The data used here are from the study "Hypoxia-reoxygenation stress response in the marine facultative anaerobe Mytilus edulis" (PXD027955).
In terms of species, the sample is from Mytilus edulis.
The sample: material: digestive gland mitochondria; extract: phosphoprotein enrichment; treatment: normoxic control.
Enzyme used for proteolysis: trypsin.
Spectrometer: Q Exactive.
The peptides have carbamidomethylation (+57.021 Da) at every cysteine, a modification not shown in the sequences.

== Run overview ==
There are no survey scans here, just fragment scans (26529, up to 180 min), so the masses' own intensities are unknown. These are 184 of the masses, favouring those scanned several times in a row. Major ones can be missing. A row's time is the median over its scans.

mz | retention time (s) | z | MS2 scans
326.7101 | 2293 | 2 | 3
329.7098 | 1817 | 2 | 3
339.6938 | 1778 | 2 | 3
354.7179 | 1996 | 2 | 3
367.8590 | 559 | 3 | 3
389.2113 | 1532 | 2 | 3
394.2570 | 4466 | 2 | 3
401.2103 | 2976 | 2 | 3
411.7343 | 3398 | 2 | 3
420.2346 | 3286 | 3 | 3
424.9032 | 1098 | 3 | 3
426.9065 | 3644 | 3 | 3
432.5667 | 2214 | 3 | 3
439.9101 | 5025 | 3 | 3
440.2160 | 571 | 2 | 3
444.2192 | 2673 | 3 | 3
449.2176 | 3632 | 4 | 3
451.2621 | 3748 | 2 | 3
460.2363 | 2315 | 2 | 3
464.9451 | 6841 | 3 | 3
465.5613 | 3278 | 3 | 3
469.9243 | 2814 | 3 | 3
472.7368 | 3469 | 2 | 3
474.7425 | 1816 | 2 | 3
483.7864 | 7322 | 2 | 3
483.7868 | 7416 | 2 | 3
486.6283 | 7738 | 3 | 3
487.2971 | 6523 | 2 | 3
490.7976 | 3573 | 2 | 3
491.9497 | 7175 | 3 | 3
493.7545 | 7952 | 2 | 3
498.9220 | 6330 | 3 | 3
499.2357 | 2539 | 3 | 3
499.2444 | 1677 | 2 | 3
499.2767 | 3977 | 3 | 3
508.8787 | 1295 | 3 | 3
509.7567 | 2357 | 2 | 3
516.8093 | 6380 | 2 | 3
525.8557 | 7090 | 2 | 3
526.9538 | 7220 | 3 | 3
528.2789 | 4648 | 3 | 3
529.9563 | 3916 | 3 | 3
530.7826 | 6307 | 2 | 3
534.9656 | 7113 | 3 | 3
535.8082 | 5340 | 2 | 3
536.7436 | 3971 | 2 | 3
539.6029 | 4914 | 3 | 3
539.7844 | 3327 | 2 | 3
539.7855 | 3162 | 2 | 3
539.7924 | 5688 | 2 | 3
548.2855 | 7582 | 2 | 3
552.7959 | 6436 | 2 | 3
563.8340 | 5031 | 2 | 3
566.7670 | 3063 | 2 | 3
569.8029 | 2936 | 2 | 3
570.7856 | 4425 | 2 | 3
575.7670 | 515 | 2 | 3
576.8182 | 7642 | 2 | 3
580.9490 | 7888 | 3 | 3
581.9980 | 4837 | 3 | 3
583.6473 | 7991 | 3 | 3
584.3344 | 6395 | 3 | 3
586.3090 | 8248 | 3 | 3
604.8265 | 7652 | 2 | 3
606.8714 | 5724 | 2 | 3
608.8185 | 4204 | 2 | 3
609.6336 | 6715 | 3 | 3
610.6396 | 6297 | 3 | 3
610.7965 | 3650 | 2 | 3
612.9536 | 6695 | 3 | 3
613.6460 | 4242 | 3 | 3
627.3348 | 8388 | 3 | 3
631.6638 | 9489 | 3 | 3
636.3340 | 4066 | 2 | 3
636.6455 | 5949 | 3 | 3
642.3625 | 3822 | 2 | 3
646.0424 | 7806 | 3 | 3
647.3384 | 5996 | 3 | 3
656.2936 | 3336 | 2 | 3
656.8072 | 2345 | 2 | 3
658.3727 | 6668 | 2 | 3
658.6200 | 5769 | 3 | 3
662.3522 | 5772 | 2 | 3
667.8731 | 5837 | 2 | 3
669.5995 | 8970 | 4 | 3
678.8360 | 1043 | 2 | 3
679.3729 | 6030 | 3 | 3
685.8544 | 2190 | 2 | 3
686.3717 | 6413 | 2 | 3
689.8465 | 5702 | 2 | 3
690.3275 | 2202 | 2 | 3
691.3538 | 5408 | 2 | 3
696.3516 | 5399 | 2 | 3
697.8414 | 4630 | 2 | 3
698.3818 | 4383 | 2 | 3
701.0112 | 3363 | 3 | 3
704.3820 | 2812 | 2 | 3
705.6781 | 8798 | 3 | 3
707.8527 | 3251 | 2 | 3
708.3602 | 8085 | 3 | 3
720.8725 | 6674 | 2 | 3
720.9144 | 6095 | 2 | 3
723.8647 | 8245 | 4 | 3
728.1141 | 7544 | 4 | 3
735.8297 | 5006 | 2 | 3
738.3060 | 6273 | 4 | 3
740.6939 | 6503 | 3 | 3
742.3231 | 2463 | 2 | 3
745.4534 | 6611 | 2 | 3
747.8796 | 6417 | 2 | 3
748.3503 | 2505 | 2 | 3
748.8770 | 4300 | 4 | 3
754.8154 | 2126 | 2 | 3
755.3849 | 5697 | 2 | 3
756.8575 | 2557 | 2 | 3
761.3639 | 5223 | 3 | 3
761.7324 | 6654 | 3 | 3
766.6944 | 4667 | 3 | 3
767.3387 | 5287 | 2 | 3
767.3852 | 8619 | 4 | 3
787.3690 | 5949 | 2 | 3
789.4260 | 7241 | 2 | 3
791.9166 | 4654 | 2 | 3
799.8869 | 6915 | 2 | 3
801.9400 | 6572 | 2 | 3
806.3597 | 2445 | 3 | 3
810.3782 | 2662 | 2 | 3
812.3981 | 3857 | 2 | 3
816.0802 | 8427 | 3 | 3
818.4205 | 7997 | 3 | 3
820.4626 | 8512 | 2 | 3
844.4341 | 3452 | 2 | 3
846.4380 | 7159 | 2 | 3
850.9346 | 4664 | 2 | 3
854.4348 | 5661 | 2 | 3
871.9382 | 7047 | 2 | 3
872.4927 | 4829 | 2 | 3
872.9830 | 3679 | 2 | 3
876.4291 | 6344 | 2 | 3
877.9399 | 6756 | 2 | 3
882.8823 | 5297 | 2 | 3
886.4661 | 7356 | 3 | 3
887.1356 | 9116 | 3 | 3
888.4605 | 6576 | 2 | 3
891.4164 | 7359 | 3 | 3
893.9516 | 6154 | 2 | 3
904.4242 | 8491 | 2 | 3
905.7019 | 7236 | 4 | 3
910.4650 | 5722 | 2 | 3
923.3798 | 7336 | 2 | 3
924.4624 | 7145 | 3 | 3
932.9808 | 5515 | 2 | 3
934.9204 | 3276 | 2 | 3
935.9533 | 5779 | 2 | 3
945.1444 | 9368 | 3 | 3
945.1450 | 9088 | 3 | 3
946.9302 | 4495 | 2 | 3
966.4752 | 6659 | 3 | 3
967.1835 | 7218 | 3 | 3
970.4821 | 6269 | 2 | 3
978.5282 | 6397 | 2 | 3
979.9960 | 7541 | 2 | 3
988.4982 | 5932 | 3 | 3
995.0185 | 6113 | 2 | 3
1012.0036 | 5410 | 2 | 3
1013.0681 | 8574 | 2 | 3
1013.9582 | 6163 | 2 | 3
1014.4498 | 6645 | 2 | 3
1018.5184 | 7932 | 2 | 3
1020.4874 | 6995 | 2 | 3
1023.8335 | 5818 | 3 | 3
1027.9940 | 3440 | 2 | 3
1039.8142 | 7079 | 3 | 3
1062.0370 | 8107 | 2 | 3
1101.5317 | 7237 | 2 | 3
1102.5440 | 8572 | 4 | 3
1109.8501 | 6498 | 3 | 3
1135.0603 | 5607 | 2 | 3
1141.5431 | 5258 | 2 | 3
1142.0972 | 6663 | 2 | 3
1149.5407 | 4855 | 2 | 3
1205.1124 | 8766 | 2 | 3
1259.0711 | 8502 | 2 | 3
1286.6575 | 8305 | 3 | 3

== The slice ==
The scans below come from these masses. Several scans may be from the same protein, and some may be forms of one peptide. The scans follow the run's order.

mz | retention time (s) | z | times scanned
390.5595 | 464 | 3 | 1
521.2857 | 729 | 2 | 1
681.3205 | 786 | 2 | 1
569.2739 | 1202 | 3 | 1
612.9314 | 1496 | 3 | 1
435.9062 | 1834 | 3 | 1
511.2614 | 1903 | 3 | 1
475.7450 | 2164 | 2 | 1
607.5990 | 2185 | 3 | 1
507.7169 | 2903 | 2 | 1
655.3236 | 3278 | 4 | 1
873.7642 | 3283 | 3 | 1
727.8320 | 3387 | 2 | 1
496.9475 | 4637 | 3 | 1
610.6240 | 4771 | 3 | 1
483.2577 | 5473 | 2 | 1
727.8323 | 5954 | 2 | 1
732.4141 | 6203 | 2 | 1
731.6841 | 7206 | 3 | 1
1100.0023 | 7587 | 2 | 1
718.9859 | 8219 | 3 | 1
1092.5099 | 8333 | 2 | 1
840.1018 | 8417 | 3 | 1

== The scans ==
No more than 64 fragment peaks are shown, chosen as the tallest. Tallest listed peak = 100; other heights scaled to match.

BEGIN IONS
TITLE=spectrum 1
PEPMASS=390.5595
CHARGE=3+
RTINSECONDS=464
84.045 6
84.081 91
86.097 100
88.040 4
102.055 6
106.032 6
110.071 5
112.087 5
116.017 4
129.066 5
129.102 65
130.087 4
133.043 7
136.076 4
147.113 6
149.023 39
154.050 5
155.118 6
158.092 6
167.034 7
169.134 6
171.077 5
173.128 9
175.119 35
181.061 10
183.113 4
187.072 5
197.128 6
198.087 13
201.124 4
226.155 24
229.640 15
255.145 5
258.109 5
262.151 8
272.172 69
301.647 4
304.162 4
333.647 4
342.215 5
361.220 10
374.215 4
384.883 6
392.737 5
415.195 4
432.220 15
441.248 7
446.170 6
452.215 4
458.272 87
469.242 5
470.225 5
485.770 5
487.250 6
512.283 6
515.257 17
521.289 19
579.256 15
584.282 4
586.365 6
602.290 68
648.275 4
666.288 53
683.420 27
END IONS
First choice: KAGETPKPVSR (prob. 0.99)
From: LIM zinc-binding domain-containing protein (MEDL_68102, A0A8S3VFX6)
What each peak is: 84.081 = imm(K-NH3), 458.272 = y4, 175.119 = y1, 683.420 = y6, 521.289 = y10 2+, 229.640 = y4 2+, 361.220 = y3, 262.151 = y2, 441.248 = y4-NH3, 487.250 = b5, 158.092 = y1-NH3, 84.045 = imm(E-H2O), 512.283 = y10-H2O 2+, 102.055 = imm(E), 586.365 = y5, 384.883 = p-NH3 3+, 342.215 = y6 2+, 392.737 = y7 2+, 470.225 = b5-NH3, 485.770 = y9 2+, 258.109 = internal-AGE, 112.087 = imm(R-NH3), 469.242 = b5-H2O, 183.113 = b2-NH3

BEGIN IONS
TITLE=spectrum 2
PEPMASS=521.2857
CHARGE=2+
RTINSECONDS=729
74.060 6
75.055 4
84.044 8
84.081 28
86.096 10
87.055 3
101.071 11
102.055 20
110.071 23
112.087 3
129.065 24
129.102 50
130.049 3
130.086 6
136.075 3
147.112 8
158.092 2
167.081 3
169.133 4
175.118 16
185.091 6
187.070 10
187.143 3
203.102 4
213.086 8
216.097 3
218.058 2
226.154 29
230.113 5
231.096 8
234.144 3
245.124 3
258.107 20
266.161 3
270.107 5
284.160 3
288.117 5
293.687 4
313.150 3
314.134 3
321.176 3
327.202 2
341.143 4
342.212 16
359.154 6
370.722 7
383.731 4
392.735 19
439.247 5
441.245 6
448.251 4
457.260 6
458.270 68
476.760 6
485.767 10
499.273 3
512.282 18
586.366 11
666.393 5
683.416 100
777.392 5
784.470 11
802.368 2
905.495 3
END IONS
Compared with scan 1, this peptide measures about 128.10 Da lighter. Recurring here: that scan's y1, y4, y5, y6, y6 2+, y7 2+ and y9 2+. Moved by the same mass: scan 1's b5 to 359.154 (b4 here).
First choice: AGETPKPVSR (prob. 0.99)
From: LIM zinc-binding domain-containing protein (MEDL_68102, A0A8S3VFX6)
What each peak is: 683.416 = y6, 458.270 = y4, 226.154 = internal-PK, 84.081 = imm(K-NH3), 129.065 = b2, 258.107 = b3, 102.055 = imm(E), 392.735 = y7 2+, 512.282 = p-H2O 2+, 342.212 = y6 2+, 175.118 = y1, 101.071 = a2, 586.366 = y5, 784.470 = y7, 485.767 = y9 2+, 187.070 = internal-GE, 213.086 = internal-ET-H2O, 231.096 = internal-ET, 84.044 = imm(E-H2O), 457.260 = y8 2+, 476.760 = y9-H2O 2+, 441.245 = y4-NH3, 359.154 = b4, 74.060 = imm(T), 288.117 = internal-GET, 230.113 = a3, 270.107 = internal-GET-H2O, 666.393 = y6-NH3, 341.143 = b4-H2O, 448.251 = y8-H2O 2+, 203.102 = internal-ET-CO, 293.687 = y5 2+, 383.731 = y7-H2O 2+, 112.087 = imm(R-NH3), 245.124 = y2-NH3, 284.160 = internal-PVS, 327.202 = internal-TPK, 158.092 = y1-NH3

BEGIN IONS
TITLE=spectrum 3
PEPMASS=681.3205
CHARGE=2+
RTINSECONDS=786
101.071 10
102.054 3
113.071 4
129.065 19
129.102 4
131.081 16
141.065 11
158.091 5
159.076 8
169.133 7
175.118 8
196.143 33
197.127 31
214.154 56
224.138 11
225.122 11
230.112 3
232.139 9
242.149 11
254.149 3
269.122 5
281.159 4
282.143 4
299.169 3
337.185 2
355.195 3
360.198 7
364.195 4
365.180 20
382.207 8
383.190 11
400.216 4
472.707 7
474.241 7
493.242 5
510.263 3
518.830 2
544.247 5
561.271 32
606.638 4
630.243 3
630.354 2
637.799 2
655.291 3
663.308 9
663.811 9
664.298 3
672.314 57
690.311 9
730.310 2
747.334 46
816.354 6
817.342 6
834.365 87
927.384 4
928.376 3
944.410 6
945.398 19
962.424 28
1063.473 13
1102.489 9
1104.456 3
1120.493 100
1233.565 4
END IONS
First choice: QIGTQSGESNQGR (prob. 0.99)
From: LIM zinc-binding domain-containing protein (MEDL_68102, A0A8S3VFX6)
What each peak is: 1120.493 = y11, 834.365 = y8, 672.314 = p-H2O 2+, 214.154 = a2, 747.334 = y7, 561.271 = y5, 962.424 = y9, 945.398 = y9-NH3, 131.081 = internal-GT-CO, 1063.473 = y10, 225.122 = b2-NH3, 141.065 = internal-GT-H2O, 224.138 = b2-H2O, 383.190 = b4-NH3, 242.149 = b2, 101.071 = a1, 232.139 = y2, 690.311 = y6, 1102.489 = y11-H2O, 382.207 = b4-H2O, 159.076 = internal-GT, 175.118 = y1, 474.241 = y4, 360.198 = y3, 472.707 = y9-H2O 2+, 816.354 = y8-H2O, 944.410 = y9-H2O, 817.342 = y8-NH3, 158.091 = y1-NH3, 544.247 = y5-NH3, 282.143 = b3-NH3, 1233.565 = y12, 400.216 = b4, 281.159 = b3-H2O, 299.169 = b3, 510.263 = b5-H2O, 230.112 = internal-TQ, 102.054 = imm(E), 730.310 = y7-NH3

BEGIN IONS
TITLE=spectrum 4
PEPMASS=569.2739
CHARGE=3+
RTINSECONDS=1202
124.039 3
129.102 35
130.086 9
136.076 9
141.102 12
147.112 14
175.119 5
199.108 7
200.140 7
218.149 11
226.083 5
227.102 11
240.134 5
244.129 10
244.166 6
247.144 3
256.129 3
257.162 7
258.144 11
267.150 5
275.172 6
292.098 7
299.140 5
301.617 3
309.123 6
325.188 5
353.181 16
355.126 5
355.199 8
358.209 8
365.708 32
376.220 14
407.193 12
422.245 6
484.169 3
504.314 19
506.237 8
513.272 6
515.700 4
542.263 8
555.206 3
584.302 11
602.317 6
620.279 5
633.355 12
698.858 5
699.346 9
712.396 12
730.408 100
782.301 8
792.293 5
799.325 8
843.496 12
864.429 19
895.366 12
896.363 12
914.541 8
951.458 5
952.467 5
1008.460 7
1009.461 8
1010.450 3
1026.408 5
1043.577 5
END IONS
First choice: SGM[+15.9949]QNEEALPEKGTAK (prob. 0.99)
From: LIM zinc-binding domain-containing protein (MEDL_68102, A0A8S3VFX6)
What each peak is: 730.408 = y7, 129.102 = y1-H2O, 365.708 = y7 2+, 504.314 = y5, 147.112 = y1, 376.220 = y4, 633.355 = y6, 712.396 = y7-H2O, 843.496 = y8, 218.149 = y2, 584.302 = internal-PEKGTA, 227.102 = internal-PE, 258.144 = internal-EK, 130.086 = y1-NH3, 699.346 = y13-NH3 2+, 355.199 = internal-PEK, 914.541 = y9, 799.325 = b8-CH4SO, 1009.461 = b10-CH4SO, 358.209 = y4-H2O, 292.098 = b3, 199.108 = internal-PE-CO, 200.140 = y2-H2O, 422.245 = y8 2+, 792.293 = b7, 698.858 = y13-H2O 2+, 1043.577 = y10, 240.134 = internal-EK-H2O

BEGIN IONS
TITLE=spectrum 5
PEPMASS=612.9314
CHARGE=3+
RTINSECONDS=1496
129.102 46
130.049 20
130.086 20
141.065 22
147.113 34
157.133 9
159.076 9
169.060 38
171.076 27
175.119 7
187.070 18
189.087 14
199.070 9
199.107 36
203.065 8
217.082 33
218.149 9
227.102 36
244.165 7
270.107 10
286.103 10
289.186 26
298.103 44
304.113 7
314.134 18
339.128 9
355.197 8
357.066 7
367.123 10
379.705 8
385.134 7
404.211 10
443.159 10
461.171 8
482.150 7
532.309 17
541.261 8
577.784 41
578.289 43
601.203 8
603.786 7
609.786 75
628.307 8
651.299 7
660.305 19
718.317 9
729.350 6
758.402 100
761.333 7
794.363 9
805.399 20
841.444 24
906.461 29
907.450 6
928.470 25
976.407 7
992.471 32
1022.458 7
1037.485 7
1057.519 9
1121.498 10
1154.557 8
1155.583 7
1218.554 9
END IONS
First choice: EGESDTPESM[+15.9949]PEKDAAK (prob. 0.99)
From: LIM zinc-binding domain-containing protein (MEDL_68102, A0A8S3VFX6)
What each peak is: 758.402 = y7, 609.786 = y11 2+, 129.102 = y1-H2O, 298.103 = b3-H2O, 578.289 = y11-CH4SO 2+ isotope, 577.784 = y11-CH4SO 2+, 169.060 = b2-H2O, 227.102 = internal-PE, 199.107 = internal-TP, 147.113 = y1, 217.082 = internal-ES, 992.471 = y9, 289.186 = y3, 928.470 = y9-CH4SO, 130.086 = y1-NH3, 660.305 = y12 2+, 314.134 = internal-DTP, 187.070 = b2, 532.309 = y5, 189.087 = internal-ES-CO, 404.211 = y4, 1121.498 = y10, 286.103 = internal-SDT-H2O, 1218.554 = y11, 159.076 = a2, 218.149 = y2, 199.070 = internal-ES-H2O, 203.065 = internal-SD, 355.197 = internal-PEK, 601.203 = b6-H2O, 541.261 = internal-PEKDA, 1154.557 = y11-CH4SO, 379.705 = y7 2+, 628.307 = y12-CH4SO 2+, 461.171 = internal-PESM[+15.9949], 761.333 = y14 2+, 304.113 = internal-SDT, 651.299 = y12-H2O 2+, 385.134 = b4-H2O

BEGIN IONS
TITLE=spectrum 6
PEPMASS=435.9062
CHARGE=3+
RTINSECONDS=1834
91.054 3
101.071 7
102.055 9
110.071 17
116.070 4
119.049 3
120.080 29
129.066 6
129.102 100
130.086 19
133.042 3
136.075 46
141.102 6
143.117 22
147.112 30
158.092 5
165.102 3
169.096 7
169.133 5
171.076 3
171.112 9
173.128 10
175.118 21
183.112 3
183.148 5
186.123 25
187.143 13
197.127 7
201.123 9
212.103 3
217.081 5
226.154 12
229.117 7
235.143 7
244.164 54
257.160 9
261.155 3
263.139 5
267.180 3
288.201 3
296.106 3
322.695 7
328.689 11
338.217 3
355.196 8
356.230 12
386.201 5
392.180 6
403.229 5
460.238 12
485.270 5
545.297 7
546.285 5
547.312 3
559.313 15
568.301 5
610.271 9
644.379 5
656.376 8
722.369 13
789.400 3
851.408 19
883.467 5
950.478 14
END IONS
First choice: VAGKVEYVSEPK (prob. 0.99)
From: LIM zinc-binding domain-containing protein (MEDL_68102, A0A8S3VFX6)
What each peak is: 129.102 = y1-H2O, 244.164 = y2, 136.075 = imm(Y), 147.112 = y1, 143.117 = a2, 851.408 = y7, 130.086 = y1-NH3, 950.478 = y8, 722.369 = y6, 460.238 = y4, 356.230 = b4, 226.154 = y2-H2O, 171.112 = b2, 102.055 = imm(E), 257.160 = internal-AGK, 355.196 = y3-H2O, 392.180 = internal-VEY, 568.301 = y10 2+, 338.217 = b4-H2O

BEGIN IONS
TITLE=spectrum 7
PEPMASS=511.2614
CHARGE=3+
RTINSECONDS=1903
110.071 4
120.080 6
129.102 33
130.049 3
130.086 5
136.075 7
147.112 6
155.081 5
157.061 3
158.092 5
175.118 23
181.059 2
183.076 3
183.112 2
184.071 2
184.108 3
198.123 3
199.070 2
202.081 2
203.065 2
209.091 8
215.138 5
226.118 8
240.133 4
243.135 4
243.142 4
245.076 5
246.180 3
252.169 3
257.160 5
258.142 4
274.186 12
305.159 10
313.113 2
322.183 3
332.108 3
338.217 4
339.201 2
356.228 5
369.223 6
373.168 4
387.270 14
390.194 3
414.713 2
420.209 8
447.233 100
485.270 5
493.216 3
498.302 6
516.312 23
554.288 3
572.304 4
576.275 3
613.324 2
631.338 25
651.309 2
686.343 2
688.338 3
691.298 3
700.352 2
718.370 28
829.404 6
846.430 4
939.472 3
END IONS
First choice: NKLESNQSDEIVR (prob. 0.99)
From: LIM zinc-binding domain-containing protein (MEDL_68102, A0A8S3VFX6)
What each peak is: 718.370 = y6, 631.338 = y5, 175.118 = y1, 516.312 = y4, 387.270 = y3, 274.186 = y2, 226.118 = b2-NH3, 498.302 = y4-H2O, 829.404 = y7-NH3, 158.092 = y1-NH3, 485.270 = b4, 215.138 = internal-LE-CO, 245.076 = internal-DE, 257.160 = y2-NH3, 356.228 = b3, 572.304 = b5, 338.217 = b3-H2O, 243.142 = b2, 243.135 = internal-LE, 846.430 = y7, 332.108 = internal-SDE, 554.288 = b5-H2O, 203.065 = internal-SD, 184.071 = internal-SN-H2O, 686.343 = b6, 202.081 = internal-SN, 414.713 = y7-H2O 2+, 339.201 = b3-NH3, 613.324 = y5-H2O

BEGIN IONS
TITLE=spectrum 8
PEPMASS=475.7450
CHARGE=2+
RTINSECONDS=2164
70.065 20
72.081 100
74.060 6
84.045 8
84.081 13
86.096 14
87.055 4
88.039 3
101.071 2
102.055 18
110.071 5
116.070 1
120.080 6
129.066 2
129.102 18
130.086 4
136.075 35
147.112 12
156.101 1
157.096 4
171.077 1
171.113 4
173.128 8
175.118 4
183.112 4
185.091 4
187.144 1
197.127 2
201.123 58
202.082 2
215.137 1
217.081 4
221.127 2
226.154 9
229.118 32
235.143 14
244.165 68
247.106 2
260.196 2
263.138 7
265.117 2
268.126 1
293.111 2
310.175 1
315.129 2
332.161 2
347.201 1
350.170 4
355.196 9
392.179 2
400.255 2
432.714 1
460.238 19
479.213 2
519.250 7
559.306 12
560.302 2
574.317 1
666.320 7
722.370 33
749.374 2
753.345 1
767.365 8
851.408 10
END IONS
Compared with scan 6, this peptide measures about 355.22 Da lighter. Recurring here: that scan's y1, y2, y4, y6 and y7.
First choice: VEYVSEPK (prob. 0.99)
From: LIM zinc-binding domain-containing protein (MEDL_68102, A0A8S3VFX6)
What each peak is: 72.081 = imm(V), 244.165 = y2, 201.123 = a2, 136.075 = imm(Y), 722.370 = y6, 229.118 = b2, 70.065 = imm(P), 460.238 = y4, 129.102 = y1-H2O, 102.055 = imm(E), 235.143 = internal-YV-CO, 84.081 = imm(K-NH3), 559.306 = y5, 147.112 = y1, 851.408 = y7, 355.196 = y3-H2O, 226.154 = y2-H2O, 84.045 = imm(E-H2O), 263.138 = internal-YV, 130.086 = y1-NH3, 350.170 = internal-YVS, 217.081 = internal-SE, 265.117 = internal-EY-CO, 332.161 = internal-YVS-H2O, 392.179 = b3, 293.111 = internal-EY, 479.213 = internal-EYVS
Another precursor seems to contribute: SPTFGDATR, charge 2, m/z 476.23; its peaks: 175.118 = y1, 185.091 = b2, 347.201 = y3, 519.250 = y5, 666.320 = y6, 767.365 = y7

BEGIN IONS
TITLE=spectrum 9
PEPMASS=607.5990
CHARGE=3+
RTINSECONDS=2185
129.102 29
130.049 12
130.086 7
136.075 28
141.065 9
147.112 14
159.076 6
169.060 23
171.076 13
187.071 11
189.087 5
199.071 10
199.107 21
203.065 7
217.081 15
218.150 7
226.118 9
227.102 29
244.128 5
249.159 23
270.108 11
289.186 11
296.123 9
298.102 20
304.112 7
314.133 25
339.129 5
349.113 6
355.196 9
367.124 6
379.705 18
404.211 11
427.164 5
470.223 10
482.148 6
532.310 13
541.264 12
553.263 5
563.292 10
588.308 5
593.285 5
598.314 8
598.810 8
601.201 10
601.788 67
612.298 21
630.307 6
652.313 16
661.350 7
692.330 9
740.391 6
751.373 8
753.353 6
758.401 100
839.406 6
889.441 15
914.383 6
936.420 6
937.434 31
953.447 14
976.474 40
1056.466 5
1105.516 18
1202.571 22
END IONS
Compared with scan 5, the neutral mass is about 16.00 Da lighter. Shared peaks include that scan's b2, y1, y2, y3, y4, y5, y7 and y7 2+. Moved by the same mass, divided by the ion's charge: scan 5's y9 to 976.474, y10 to 1105.516, y11 to 1202.571, y11 2+ to 601.788, y12 2+ to 652.313.
First choice: EGESDTPESMPEKDAAK (prob. 0.99)
From: LIM zinc-binding domain-containing protein (MEDL_68102, A0A8S3VFX6)
What each peak is: 758.401 = y7, 601.788 = y11 2+, 976.474 = y9, 227.102 = internal-PE, 129.102 = y1-H2O, 314.133 = internal-DTP, 169.060 = b2-H2O, 1202.571 = y11, 612.298 = internal-PEKDAA, 199.107 = internal-TP, 298.102 = b3-H2O, 379.705 = y7 2+, 1105.516 = y10, 652.313 = y12 2+, 889.441 = y8, 217.081 = internal-ES, 147.112 = y1, 532.310 = y5, 541.264 = internal-PEKDA, 187.071 = b2, 404.211 = y4, 289.186 = y3, 199.071 = internal-ES-H2O, 470.223 = internal-PEKD, 355.196 = internal-PEK, 296.123 = internal-DTP-H2O, 130.086 = y1-NH3, 304.112 = internal-SDT, 203.065 = internal-SD, 661.350 = y6, 218.150 = y2, 740.391 = y7-H2O, 159.076 = a2, 553.263 = y10 2+, 189.087 = internal-ES-CO, 244.128 = internal-KD

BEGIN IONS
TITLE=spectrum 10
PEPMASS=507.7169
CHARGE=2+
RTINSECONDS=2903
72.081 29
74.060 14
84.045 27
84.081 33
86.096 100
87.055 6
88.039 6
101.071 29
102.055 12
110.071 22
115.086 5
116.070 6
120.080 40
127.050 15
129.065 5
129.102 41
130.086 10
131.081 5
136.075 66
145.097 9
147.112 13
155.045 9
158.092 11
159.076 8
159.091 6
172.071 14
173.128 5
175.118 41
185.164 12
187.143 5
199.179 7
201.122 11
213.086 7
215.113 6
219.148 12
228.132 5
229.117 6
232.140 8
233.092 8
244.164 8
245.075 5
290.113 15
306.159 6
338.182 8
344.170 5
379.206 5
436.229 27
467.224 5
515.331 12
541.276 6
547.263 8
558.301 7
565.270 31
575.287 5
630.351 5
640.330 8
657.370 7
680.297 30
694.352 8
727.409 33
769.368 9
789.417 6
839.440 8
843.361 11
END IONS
First choice: GNYDEGFGR (prob. 0.99)
From: LIM zinc-binding domain-containing protein (MEDL_68102, A0A8S3VFX6)
What each peak is: 136.075 = imm(Y), 175.118 = y1, 120.080 = imm(F), 565.270 = y5, 680.297 = y6, 84.045 = imm(E-H2O), 436.229 = y4, 172.071 = b2, 102.055 = imm(E), 843.361 = y7, 158.092 = y1-NH3, 155.045 = b2-NH3, 232.140 = y2, 547.263 = y5-H2O, 88.039 = imm(D), 87.055 = imm(N), 215.113 = y2-NH3, 379.206 = y3

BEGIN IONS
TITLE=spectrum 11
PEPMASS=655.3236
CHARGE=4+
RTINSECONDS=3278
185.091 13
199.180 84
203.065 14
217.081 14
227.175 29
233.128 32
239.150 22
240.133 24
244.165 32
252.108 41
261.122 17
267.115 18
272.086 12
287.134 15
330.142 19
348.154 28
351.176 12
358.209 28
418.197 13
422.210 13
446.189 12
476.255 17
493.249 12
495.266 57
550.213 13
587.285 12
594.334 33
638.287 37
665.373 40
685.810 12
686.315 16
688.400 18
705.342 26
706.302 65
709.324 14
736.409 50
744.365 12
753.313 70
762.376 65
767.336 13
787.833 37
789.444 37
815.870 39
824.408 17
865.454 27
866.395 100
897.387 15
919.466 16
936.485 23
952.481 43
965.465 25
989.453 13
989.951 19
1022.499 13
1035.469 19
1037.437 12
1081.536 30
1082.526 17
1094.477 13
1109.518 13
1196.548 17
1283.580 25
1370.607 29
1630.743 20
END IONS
First choice: ILSAQKPSYPYSSDESEAAVHNPK (prob. 0.99)
From: Rho GTPase-activating protein 1,Rho GTPase-activating protein 68F,Rho GTPase-activating protein 8 (MEDL_4475, A0A8S3PZ14)
What each peak is: 199.180 = a2, 495.266 = y4, 736.409 = y7, 952.481 = y9, 665.373 = y6, 815.870 = y15 2+, 594.334 = y5, 244.165 = y2, 1081.536 = y10, 227.175 = b2, 1370.607 = y13, 358.209 = y3, 348.154 = internal-PSY, 865.454 = y8, 1283.580 = y12, 1630.743 = y15, 330.142 = internal-PSY-H2O, 989.951 = y18 2+ isotope, 1196.548 = y11, 686.315 = y13 2+ isotope, 287.134 = internal-SAQ, 897.387 = y16 2+, 422.210 = internal-AVHN, 989.453 = y18 2+, 550.213 = internal-PYSSD, 767.336 = y14 2+, 351.176 = internal-VHN, 685.810 = y13 2+
Another precursor seems to contribute: GSSDVIDYNGER, charge 2, m/z 656.29; its peaks: 446.189 = b5, 638.287 = y5, 753.313 = y6, 866.395 = y7, 965.465 = y8

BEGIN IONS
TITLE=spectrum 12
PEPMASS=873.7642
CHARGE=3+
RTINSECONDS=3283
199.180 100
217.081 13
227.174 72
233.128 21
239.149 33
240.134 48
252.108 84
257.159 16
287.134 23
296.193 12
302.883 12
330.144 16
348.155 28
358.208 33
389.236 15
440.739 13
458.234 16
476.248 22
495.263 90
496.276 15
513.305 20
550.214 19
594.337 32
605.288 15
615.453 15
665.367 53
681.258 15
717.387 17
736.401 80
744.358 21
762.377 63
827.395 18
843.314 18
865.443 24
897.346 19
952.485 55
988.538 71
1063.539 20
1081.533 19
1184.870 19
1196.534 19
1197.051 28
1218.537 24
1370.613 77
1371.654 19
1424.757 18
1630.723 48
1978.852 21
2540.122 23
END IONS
First choice: ILSAQKPSYPYSSDESEAAVHNPK at M+1 (prob. 0.99)
From: Rho GTPase-activating protein 1,Rho GTPase-activating protein 68F,Rho GTPase-activating protein 8 (MEDL_4475, A0A8S3PZ14)
What each peak is: 199.180 = a2, 495.263 = y4, 252.108 = internal-HN, 736.401 = y7, 1370.613 = y13, 227.174 = b2, 988.538 = b9, 952.485 = y9, 665.367 = y6, 1630.723 = y15, 358.208 = y3, 594.337 = y5, 348.155 = internal-PSY, 865.443 = y8, 287.134 = internal-SAQ, 476.248 = internal-KPSY, 513.305 = b5, 1196.534 = y11, 1081.533 = y10, 550.214 = internal-PYSSD, 330.144 = internal-PSY-H2O, 257.159 = internal-QK, 496.276 = b5-NH3, 217.081 = internal-ES, 296.193 = b3-H2O

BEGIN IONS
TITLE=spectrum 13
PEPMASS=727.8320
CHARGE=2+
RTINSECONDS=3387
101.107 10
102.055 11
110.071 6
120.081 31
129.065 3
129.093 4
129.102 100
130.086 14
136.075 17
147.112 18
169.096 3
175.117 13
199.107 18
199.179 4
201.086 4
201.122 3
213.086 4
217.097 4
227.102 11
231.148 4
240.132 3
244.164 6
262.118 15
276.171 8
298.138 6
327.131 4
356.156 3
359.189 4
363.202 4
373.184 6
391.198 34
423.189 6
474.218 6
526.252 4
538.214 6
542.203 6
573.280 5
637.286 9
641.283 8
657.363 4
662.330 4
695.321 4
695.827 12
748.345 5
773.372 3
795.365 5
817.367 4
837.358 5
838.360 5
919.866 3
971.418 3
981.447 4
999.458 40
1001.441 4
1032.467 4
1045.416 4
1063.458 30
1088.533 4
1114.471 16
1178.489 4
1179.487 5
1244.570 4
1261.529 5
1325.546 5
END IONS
First choice: KFDPEAEVDM[+15.9949]EK at M+1 (prob. 0.99)
From: DDAH (MEDL_20043, A0A8S3RFL5)
What each peak is: 129.102 = y1-H2O, 999.458 = y9-CH4SO, 391.198 = b3, 120.081 = imm(F), 1063.458 = y9, 147.112 = y1, 130.086 = y1-NH3, 102.055 = imm(E), 101.107 = a1, 637.286 = y5, 276.171 = b2, 423.189 = y3, 474.218 = y4-CH4SO, 298.138 = internal-PEA, 538.214 = y4, 373.184 = b3-H2O, 1325.546 = y11, 838.360 = y7 isotope, 1179.487 = b10 isotope, 837.358 = y7, 817.367 = b7, 1178.489 = b10, 363.202 = a3, 359.189 = y3-CH4SO

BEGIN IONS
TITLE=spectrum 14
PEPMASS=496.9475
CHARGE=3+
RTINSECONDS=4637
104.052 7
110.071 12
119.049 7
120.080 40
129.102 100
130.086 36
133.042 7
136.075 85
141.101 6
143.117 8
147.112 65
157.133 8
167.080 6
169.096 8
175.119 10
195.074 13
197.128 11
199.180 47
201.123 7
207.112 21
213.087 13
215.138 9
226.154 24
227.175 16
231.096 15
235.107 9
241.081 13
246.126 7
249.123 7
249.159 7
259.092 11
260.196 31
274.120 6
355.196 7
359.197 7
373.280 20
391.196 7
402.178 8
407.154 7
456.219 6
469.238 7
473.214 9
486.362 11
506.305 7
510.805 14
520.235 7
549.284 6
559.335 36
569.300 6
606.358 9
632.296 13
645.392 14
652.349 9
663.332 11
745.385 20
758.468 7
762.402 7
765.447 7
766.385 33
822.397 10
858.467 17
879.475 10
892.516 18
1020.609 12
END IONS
First choice: EELPKENYIILK (prob. 0.99)
From: Rho GTPase-activating protein 1,Rho GTPase-activating protein 68F,Rho GTPase-activating protein 8 (MEDL_4475, A0A8S3PZ14)
What each peak is: 129.102 = y1-H2O, 136.075 = imm(Y), 147.112 = y1, 130.086 = y1-NH3, 559.335 = y9 2+, 260.196 = y2, 373.280 = y3, 745.385 = internal-PKENYI, 892.516 = y7, 231.096 = a2, 510.805 = y8 2+, 241.081 = b2-H2O, 1020.609 = y8, 486.362 = y4, 259.092 = b2, 822.397 = b7-H2O, 407.154 = internal-ENY, 469.238 = internal-PKEN, 355.196 = internal-PKE, 391.196 = internal-NYI, 520.235 = internal-ENYI

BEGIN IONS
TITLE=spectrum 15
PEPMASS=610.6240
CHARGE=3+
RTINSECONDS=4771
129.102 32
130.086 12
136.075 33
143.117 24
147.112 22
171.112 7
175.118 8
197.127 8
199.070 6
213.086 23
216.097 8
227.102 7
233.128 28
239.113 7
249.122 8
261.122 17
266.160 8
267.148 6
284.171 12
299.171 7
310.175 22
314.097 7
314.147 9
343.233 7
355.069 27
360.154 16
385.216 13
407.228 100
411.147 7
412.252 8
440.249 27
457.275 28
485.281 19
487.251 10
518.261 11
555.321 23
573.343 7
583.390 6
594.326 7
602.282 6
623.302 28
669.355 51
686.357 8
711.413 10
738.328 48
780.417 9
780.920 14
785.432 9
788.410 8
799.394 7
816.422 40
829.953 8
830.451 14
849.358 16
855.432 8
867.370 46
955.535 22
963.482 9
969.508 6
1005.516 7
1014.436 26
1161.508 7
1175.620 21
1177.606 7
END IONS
First choice: KITNPDFFEDSEPYK (prob. 0.75); else something unlisted (prob. 0.25)
What each peak is: 407.228 = y3, 669.355 = b6, 738.328 = y6, 867.370 = y7, 816.422 = b7, 136.075 = imm(Y), 129.102 = y1-H2O, 233.128 = internal-PY-CO, 457.275 = b4, 623.302 = y5, 440.249 = b4-NH3, 1014.436 = y8, 213.086 = internal-PD, 147.112 = y1, 310.175 = y2, 261.122 = internal-PY, 849.358 = y7-H2O, 360.154 = internal-PDF, 130.086 = y1-NH3, 518.261 = y4-H2O, 963.482 = b8, 216.097 = internal-TN, 1161.508 = y9, 799.394 = b7-NH3, 343.233 = b3, 227.102 = internal-EP

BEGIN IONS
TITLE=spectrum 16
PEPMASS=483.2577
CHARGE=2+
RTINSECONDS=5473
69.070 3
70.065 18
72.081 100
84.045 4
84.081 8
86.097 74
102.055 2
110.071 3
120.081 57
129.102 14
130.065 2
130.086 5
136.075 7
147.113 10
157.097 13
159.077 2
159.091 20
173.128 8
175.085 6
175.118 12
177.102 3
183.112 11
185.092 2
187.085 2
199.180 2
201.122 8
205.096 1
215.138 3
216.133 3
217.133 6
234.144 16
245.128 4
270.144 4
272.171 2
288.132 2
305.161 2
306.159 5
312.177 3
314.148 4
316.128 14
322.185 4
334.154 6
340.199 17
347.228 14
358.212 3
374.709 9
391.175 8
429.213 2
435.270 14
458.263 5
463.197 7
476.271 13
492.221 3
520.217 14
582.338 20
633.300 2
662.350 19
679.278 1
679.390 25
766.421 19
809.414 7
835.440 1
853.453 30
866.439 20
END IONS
First choice: VGFWEISK (prob. 0.99)
From: DDAH (MEDL_20043, A0A8S3RFL5)
What each peak is: 72.081 = imm(V), 86.097 = imm(L/I), 120.081 = imm(F), 866.439 = y7, 159.091 = imm(W), 662.350 = y5, 234.144 = y2, 316.128 = internal-WE, 347.228 = y3, 520.217 = internal-GFWE, 129.102 = a2, 157.097 = b2, 476.271 = y4, 147.113 = y1, 84.081 = imm(K-NH3), 391.175 = internal-GFW, 463.197 = internal-FWE, 809.414 = y6, 334.154 = internal-FW, 130.086 = y1-NH3, 306.159 = internal-FW-CO, 458.263 = y4-H2O, 84.045 = imm(E-H2O), 177.102 = internal-GF-CO, 216.133 = y2-H2O, 288.132 = internal-WE-CO, 102.055 = imm(E), 429.213 = internal-WEI, 205.096 = internal-GF
Another precursor seems to contribute: ISSPFLFR, charge 2, m/z 483.77; its peaks: 175.118 = y1, 201.122 = b2, 322.185 = y2, 435.270 = y3, 582.338 = y4, 679.390 = y5, 766.421 = y6, 853.453 = y7

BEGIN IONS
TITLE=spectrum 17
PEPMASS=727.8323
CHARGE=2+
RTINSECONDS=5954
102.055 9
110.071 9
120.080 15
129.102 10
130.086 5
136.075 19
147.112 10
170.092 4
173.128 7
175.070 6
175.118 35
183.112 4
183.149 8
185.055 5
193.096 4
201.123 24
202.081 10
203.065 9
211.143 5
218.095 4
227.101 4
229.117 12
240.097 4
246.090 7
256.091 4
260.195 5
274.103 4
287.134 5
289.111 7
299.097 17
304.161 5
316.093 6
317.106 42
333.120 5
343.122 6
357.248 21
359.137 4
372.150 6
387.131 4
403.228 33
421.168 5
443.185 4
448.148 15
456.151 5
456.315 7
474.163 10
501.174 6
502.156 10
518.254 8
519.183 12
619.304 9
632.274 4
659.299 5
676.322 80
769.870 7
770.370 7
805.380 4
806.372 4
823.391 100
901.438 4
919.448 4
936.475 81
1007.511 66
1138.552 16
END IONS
First choice: DSNMALFGTDVER (prob. 0.99)
From: Actin-modulator (MEDL_13851, A0A8S3QXW2)
What each peak is: 823.391 = y7, 936.475 = y8, 676.322 = y6, 1007.511 = y9, 317.106 = b3, 175.118 = y1, 403.228 = y3, 201.123 = internal-VE-CO, 299.097 = b3-H2O, 1138.552 = y10, 448.148 = b4, 120.080 = imm(F), 519.183 = b5, 229.117 = internal-VE, 202.081 = internal-SN, 502.156 = b5-NH3, 102.055 = imm(E), 619.304 = y5, 203.065 = b2, 518.254 = y4, 289.111 = a3, 246.090 = internal-NM, 501.174 = b5-H2O, 175.070 = a2, 421.168 = internal-FGTD, 185.055 = b2-H2O, 333.120 = internal-SNM, 659.299 = y6-NH3, 304.161 = y2, 287.134 = y2-NH3, 805.380 = y7-H2O, 256.091 = internal-GTD-H2O, 274.103 = internal-GTD, 919.448 = y8-NH3, 632.274 = b6, 218.095 = internal-NM-CO, 806.372 = y7-NH3

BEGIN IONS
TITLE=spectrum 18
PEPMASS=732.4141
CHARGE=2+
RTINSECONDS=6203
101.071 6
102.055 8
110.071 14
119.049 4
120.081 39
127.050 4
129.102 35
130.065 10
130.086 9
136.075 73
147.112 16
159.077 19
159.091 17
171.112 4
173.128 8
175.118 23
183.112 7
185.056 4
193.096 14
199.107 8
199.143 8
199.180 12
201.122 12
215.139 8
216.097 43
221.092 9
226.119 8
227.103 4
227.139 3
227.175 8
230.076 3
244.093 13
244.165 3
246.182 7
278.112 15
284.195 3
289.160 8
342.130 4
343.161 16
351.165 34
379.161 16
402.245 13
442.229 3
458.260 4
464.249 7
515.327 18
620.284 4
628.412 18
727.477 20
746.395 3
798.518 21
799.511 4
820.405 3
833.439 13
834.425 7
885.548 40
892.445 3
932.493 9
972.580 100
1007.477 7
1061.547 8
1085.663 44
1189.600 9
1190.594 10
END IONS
First choice: TGGYLSSAVLLINR (prob. 0.99)
From: DDAH (MEDL_20043, A0A8S3RFL5)
What each peak is: 972.580 = y9, 136.075 = imm(Y), 1085.663 = y10, 216.097 = b3, 885.548 = y8, 351.165 = a4, 175.118 = y1, 798.518 = y7, 727.477 = y6, 159.077 = b2, 628.412 = y5, 515.327 = y4, 379.161 = b4, 278.112 = internal-GGY, 193.096 = internal-GY-CO, 402.245 = y3, 201.122 = internal-LS, 199.180 = internal-LL-CO, 221.092 = internal-GY, 227.175 = internal-LL, 173.128 = internal-LS-CO, 289.160 = y2, 183.112 = internal-LS-H2O, 171.112 = internal-AV, 284.195 = internal-AVL

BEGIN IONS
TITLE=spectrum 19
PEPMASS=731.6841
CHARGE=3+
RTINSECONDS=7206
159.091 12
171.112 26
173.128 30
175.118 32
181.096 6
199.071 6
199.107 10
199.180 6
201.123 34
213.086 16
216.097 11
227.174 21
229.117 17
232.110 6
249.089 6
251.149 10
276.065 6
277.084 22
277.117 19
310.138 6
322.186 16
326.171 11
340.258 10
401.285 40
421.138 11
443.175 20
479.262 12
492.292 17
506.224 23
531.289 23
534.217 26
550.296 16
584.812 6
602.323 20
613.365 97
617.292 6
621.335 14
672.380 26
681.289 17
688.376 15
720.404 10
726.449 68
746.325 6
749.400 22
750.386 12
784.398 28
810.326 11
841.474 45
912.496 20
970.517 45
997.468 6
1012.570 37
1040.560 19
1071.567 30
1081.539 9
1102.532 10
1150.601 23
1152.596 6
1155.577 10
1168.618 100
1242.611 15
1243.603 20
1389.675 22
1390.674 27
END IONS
First choice: M[+15.9949]ESGIFESQPTEDLPDIIR (prob. 0.99)
From: LIM zinc-binding domain-containing protein (MEDL_68102, A0A8S3VFX6)
What each peak is: 1168.618 = y10, 613.365 = y5, 726.449 = y6, 841.474 = y7, 970.517 = y8, 401.285 = y3, 201.123 = internal-DL-CO, 175.118 = y1, 1071.567 = y9, 171.112 = internal-GI, 534.217 = b5, 506.224 = a5, 1150.601 = y10-H2O, 277.084 = b2, 227.174 = internal-II, 443.175 = internal-PTED, 277.117 = internal-FE, 681.289 = b6, 229.117 = internal-DL, 213.086 = b2-CH4SO, 421.138 = b4, 810.326 = b7, 216.097 = internal-SQ, 326.171 = internal-DLP, 199.107 = internal-PT, 584.812 = y10 2+, 249.089 = a2, 617.292 = b6-CH4SO, 181.096 = internal-PT-H2O, 199.180 = internal-II-CO

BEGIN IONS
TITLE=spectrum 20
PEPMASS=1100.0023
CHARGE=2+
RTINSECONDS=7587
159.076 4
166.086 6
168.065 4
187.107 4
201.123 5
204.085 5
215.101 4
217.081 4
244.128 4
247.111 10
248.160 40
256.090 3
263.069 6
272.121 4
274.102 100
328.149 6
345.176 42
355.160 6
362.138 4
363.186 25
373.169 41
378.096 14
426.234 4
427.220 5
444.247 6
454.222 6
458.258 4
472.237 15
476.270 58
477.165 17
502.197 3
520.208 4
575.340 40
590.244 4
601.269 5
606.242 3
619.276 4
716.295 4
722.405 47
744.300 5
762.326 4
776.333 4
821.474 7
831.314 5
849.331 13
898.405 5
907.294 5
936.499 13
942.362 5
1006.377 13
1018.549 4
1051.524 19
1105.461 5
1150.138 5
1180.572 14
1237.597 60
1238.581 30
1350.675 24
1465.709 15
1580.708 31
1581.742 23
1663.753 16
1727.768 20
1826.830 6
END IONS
First choice: TGDVVM[+15.9949]DDLGEDDVFVLDTK (prob. 0.99)
From: Actin-modulator (MEDL_13851, A0A8S3QXW2)
What each peak is: 274.102 = b3, 1237.597 = y11, 476.270 = y4, 722.405 = y6, 345.176 = y3-H2O, 373.169 = b4, 248.160 = y2, 575.340 = y5, 1580.708 = y14, 363.186 = y3, 1350.675 = y12, 1727.768 = y15, 1051.524 = y9, 477.165 = internal-VM[+15.9949]DD, 1465.709 = y13, 472.237 = b5, 378.096 = internal-M[+15.9949]DD, 1180.572 = y10, 936.499 = y8, 849.331 = b8, 247.111 = internal-VM[+15.9949], 821.474 = y7, 355.160 = b4-H2O, 454.222 = b5-H2O, 1826.830 = y16, 263.069 = internal-M[+15.9949]D, 444.247 = a5, 601.269 = b6-H2O, 831.314 = b8-H2O, 362.138 = internal-VM[+15.9949]D, 159.076 = b2, 716.295 = b7-H2O, 458.258 = y4-H2O, 619.276 = b6, 217.081 = internal-DT, 215.101 = internal-DV, 187.107 = internal-DV-CO, 272.121 = internal-GDV, 256.090 = b3-H2O

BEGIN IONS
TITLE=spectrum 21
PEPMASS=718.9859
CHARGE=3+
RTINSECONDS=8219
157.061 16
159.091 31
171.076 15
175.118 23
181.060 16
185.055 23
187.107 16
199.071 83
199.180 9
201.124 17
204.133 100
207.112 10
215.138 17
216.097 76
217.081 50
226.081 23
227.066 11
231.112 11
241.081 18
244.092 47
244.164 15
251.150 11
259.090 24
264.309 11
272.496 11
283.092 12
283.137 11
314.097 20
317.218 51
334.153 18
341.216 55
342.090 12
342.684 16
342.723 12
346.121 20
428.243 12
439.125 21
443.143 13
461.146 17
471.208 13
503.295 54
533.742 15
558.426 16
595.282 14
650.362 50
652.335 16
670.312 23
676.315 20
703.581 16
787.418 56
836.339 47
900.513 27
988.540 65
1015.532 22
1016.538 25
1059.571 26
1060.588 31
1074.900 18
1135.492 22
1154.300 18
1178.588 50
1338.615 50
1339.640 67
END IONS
First choice: NEDSEELCYDLHFWIGK (prob. 0.99)
From: Actin-modulator (MEDL_13851, A0A8S3QXW2)
What each peak is: 204.133 = y2, 216.097 = a2, 787.418 = y6, 503.295 = y4, 317.218 = y3, 1178.588 = y9, 1338.615 = y10, 650.362 = y5, 244.092 = b2, 159.091 = imm(W), 900.513 = y7, 1016.538 = y8 isotope, 226.081 = b2-H2O, 1015.532 = y8, 439.125 = internal-CYD, 346.121 = internal-SEE, 461.146 = internal-EDSE, 187.107 = y2-NH3, 471.208 = internal-HFW, 342.090 = b3-NH3, 227.066 = b2-NH3

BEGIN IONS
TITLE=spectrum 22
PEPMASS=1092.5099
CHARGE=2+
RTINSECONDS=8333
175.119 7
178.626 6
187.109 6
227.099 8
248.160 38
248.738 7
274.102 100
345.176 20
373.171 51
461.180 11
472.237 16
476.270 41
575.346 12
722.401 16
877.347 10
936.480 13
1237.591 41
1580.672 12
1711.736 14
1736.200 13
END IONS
First choice: TGDVVMDDLGEDDVFVLDTK at M+1 (prob. 0.90)
From: Actin-modulator (MEDL_13851, A0A8S3QXW2)
What each peak is: 274.102 = b3, 373.171 = b4, 476.270 = y4, 1237.591 = y11, 248.160 = y2, 345.176 = y3-H2O, 472.237 = b5, 722.401 = y6

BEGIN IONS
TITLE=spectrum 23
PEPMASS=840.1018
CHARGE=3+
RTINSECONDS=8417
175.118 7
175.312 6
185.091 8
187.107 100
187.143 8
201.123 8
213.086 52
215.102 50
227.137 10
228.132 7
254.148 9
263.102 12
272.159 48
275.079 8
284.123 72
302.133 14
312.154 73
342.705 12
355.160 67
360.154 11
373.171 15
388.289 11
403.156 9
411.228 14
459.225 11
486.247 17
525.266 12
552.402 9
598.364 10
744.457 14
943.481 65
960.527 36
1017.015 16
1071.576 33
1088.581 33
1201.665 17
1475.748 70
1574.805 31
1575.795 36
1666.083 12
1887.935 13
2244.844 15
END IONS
First choice: DVSALFPDVVNCIQTDNLELKK (prob. 0.99)
From: AP complex subunit beta (MEDL_9246, A0A8S3QFL2)
What each peak is: 187.107 = a2, 312.154 = internal-PDV, 284.123 = b3-H2O, 1475.748 = y12, 355.160 = b4-H2O, 943.481 = y16 2+, 213.086 = internal-PD, 215.102 = b2, 272.159 = internal-SAL, 1575.795 = y13 isotope, 960.527 = y8, 1088.581 = y9, 1071.576 = y9-NH3, 1574.805 = y13, 1201.665 = y10, 486.247 = b5, 1017.015 = y17 2+, 373.171 = b4, 744.457 = y6, 302.133 = b3, 525.266 = internal-PDVVN, 360.154 = internal-FPD, 388.289 = y3, 254.148 = internal-SAL-H2O, 185.091 = internal-PD-CO, 275.079 = internal-NC, 228.132 = internal-NL

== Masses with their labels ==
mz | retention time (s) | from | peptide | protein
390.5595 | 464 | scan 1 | KAGETPKPVSR | LIM zinc-binding domain-containing protein (A0A8S3VFX6)
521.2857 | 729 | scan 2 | AGETPKPVSR | LIM zinc-binding domain-containing protein (A0A8S3VFX6)
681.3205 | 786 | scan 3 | QIGTQSGESNQGR | LIM zinc-binding domain-containing protein (A0A8S3VFX6)
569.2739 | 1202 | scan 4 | SGM[+15.9949]QNEEALPEKGTAK | LIM zinc-binding domain-containing protein (A0A8S3VFX6)
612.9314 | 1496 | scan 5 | EGESDTPESM[+15.9949]PEKDAAK | LIM zinc-binding domain-containing protein (A0A8S3VFX6)
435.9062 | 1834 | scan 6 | VAGKVEYVSEPK | LIM zinc-binding domain-containing protein (A0A8S3VFX6)
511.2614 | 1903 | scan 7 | NKLESNQSDEIVR | LIM zinc-binding domain-containing protein (A0A8S3VFX6)
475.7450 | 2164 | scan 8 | VEYVSEPK | LIM zinc-binding domain-containing protein (A0A8S3VFX6)
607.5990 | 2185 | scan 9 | EGESDTPESMPEKDAAK | LIM zinc-binding domain-containing protein (A0A8S3VFX6)
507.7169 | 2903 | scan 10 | GNYDEGFGR | LIM zinc-binding domain-containing protein (A0A8S3VFX6)
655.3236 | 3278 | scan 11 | ILSAQKPSYPYSSDESEAAVHNPK | Rho GTPase-activating protein 1,Rho GTPase-activating protein 68F,Rho GTPase-activating protein 8 (A0A8S3PZ14)
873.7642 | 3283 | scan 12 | ILSAQKPSYPYSSDESEAAVHNPK at M+1 | Rho GTPase-activating protein 1,Rho GTPase-activating protein 68F,Rho GTPase-activating protein 8 (A0A8S3PZ14)
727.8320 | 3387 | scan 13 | KFDPEAEVDM[+15.9949]EK at M+1 | DDAH (A0A8S3RFL5)
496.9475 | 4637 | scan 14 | EELPKENYIILK | Rho GTPase-activating protein 1,Rho GTPase-activating protein 68F,Rho GTPase-activating protein 8 (A0A8S3PZ14)
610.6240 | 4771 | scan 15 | KITNPDFFEDSEPYK (uncertain) | -
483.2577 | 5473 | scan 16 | VGFWEISK | DDAH (A0A8S3RFL5)
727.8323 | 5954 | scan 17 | DSNMALFGTDVER | Actin-modulator (A0A8S3QXW2)
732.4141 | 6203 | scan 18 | TGGYLSSAVLLINR | DDAH (A0A8S3RFL5)
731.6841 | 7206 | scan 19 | M[+15.9949]ESGIFESQPTEDLPDIIR | LIM zinc-binding domain-containing protein (A0A8S3VFX6)
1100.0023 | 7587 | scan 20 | TGDVVM[+15.9949]DDLGEDDVFVLDTK | Actin-modulator (A0A8S3QXW2)
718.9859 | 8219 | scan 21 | NEDSEELCYDLHFWIGK | Actin-modulator (A0A8S3QXW2)
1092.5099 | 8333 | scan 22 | TGDVVMDDLGEDDVFVLDTK at M+1 | Actin-modulator (A0A8S3QXW2)
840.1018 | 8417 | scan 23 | DVSALFPDVVNCIQTDNLELKK | AP complex subunit beta (A0A8S3QFL2)

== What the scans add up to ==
- Scans 1, 2, 3, 4, 5, 6, 7, 8, 9, 10 and 19: 10 peptides of LIM zinc-binding domain-containing protein (MEDL_68102, A0A8S3VFX6). These scans cover residues 47-59, 133-144, 195-207, 235-269, 587-603, 618-628 and 726-734 of its 750 residues.
- Scans 11, 12 and 14: 2 peptides of Rho GTPase-activating protein 1,Rho GTPase-activating protein 68F,Rho GTPase-activating protein 8 (MEDL_4475, A0A8S3PZ14). These scans cover residues 96-119 and 237-248 of its 311 residues.
- Scans 13, 16 and 18: 3 peptides of DDAH (MEDL_20043, A0A8S3RFL5). These scans cover residues 30-41 and 257-278 of its 303 residues.
- Scans 17, 20, 21 and 22: 3 peptides of Actin-modulator (MEDL_13851, A0A8S3QXW2). These scans cover residues 14-26, 84-100 and 330-349 of its 404 residues.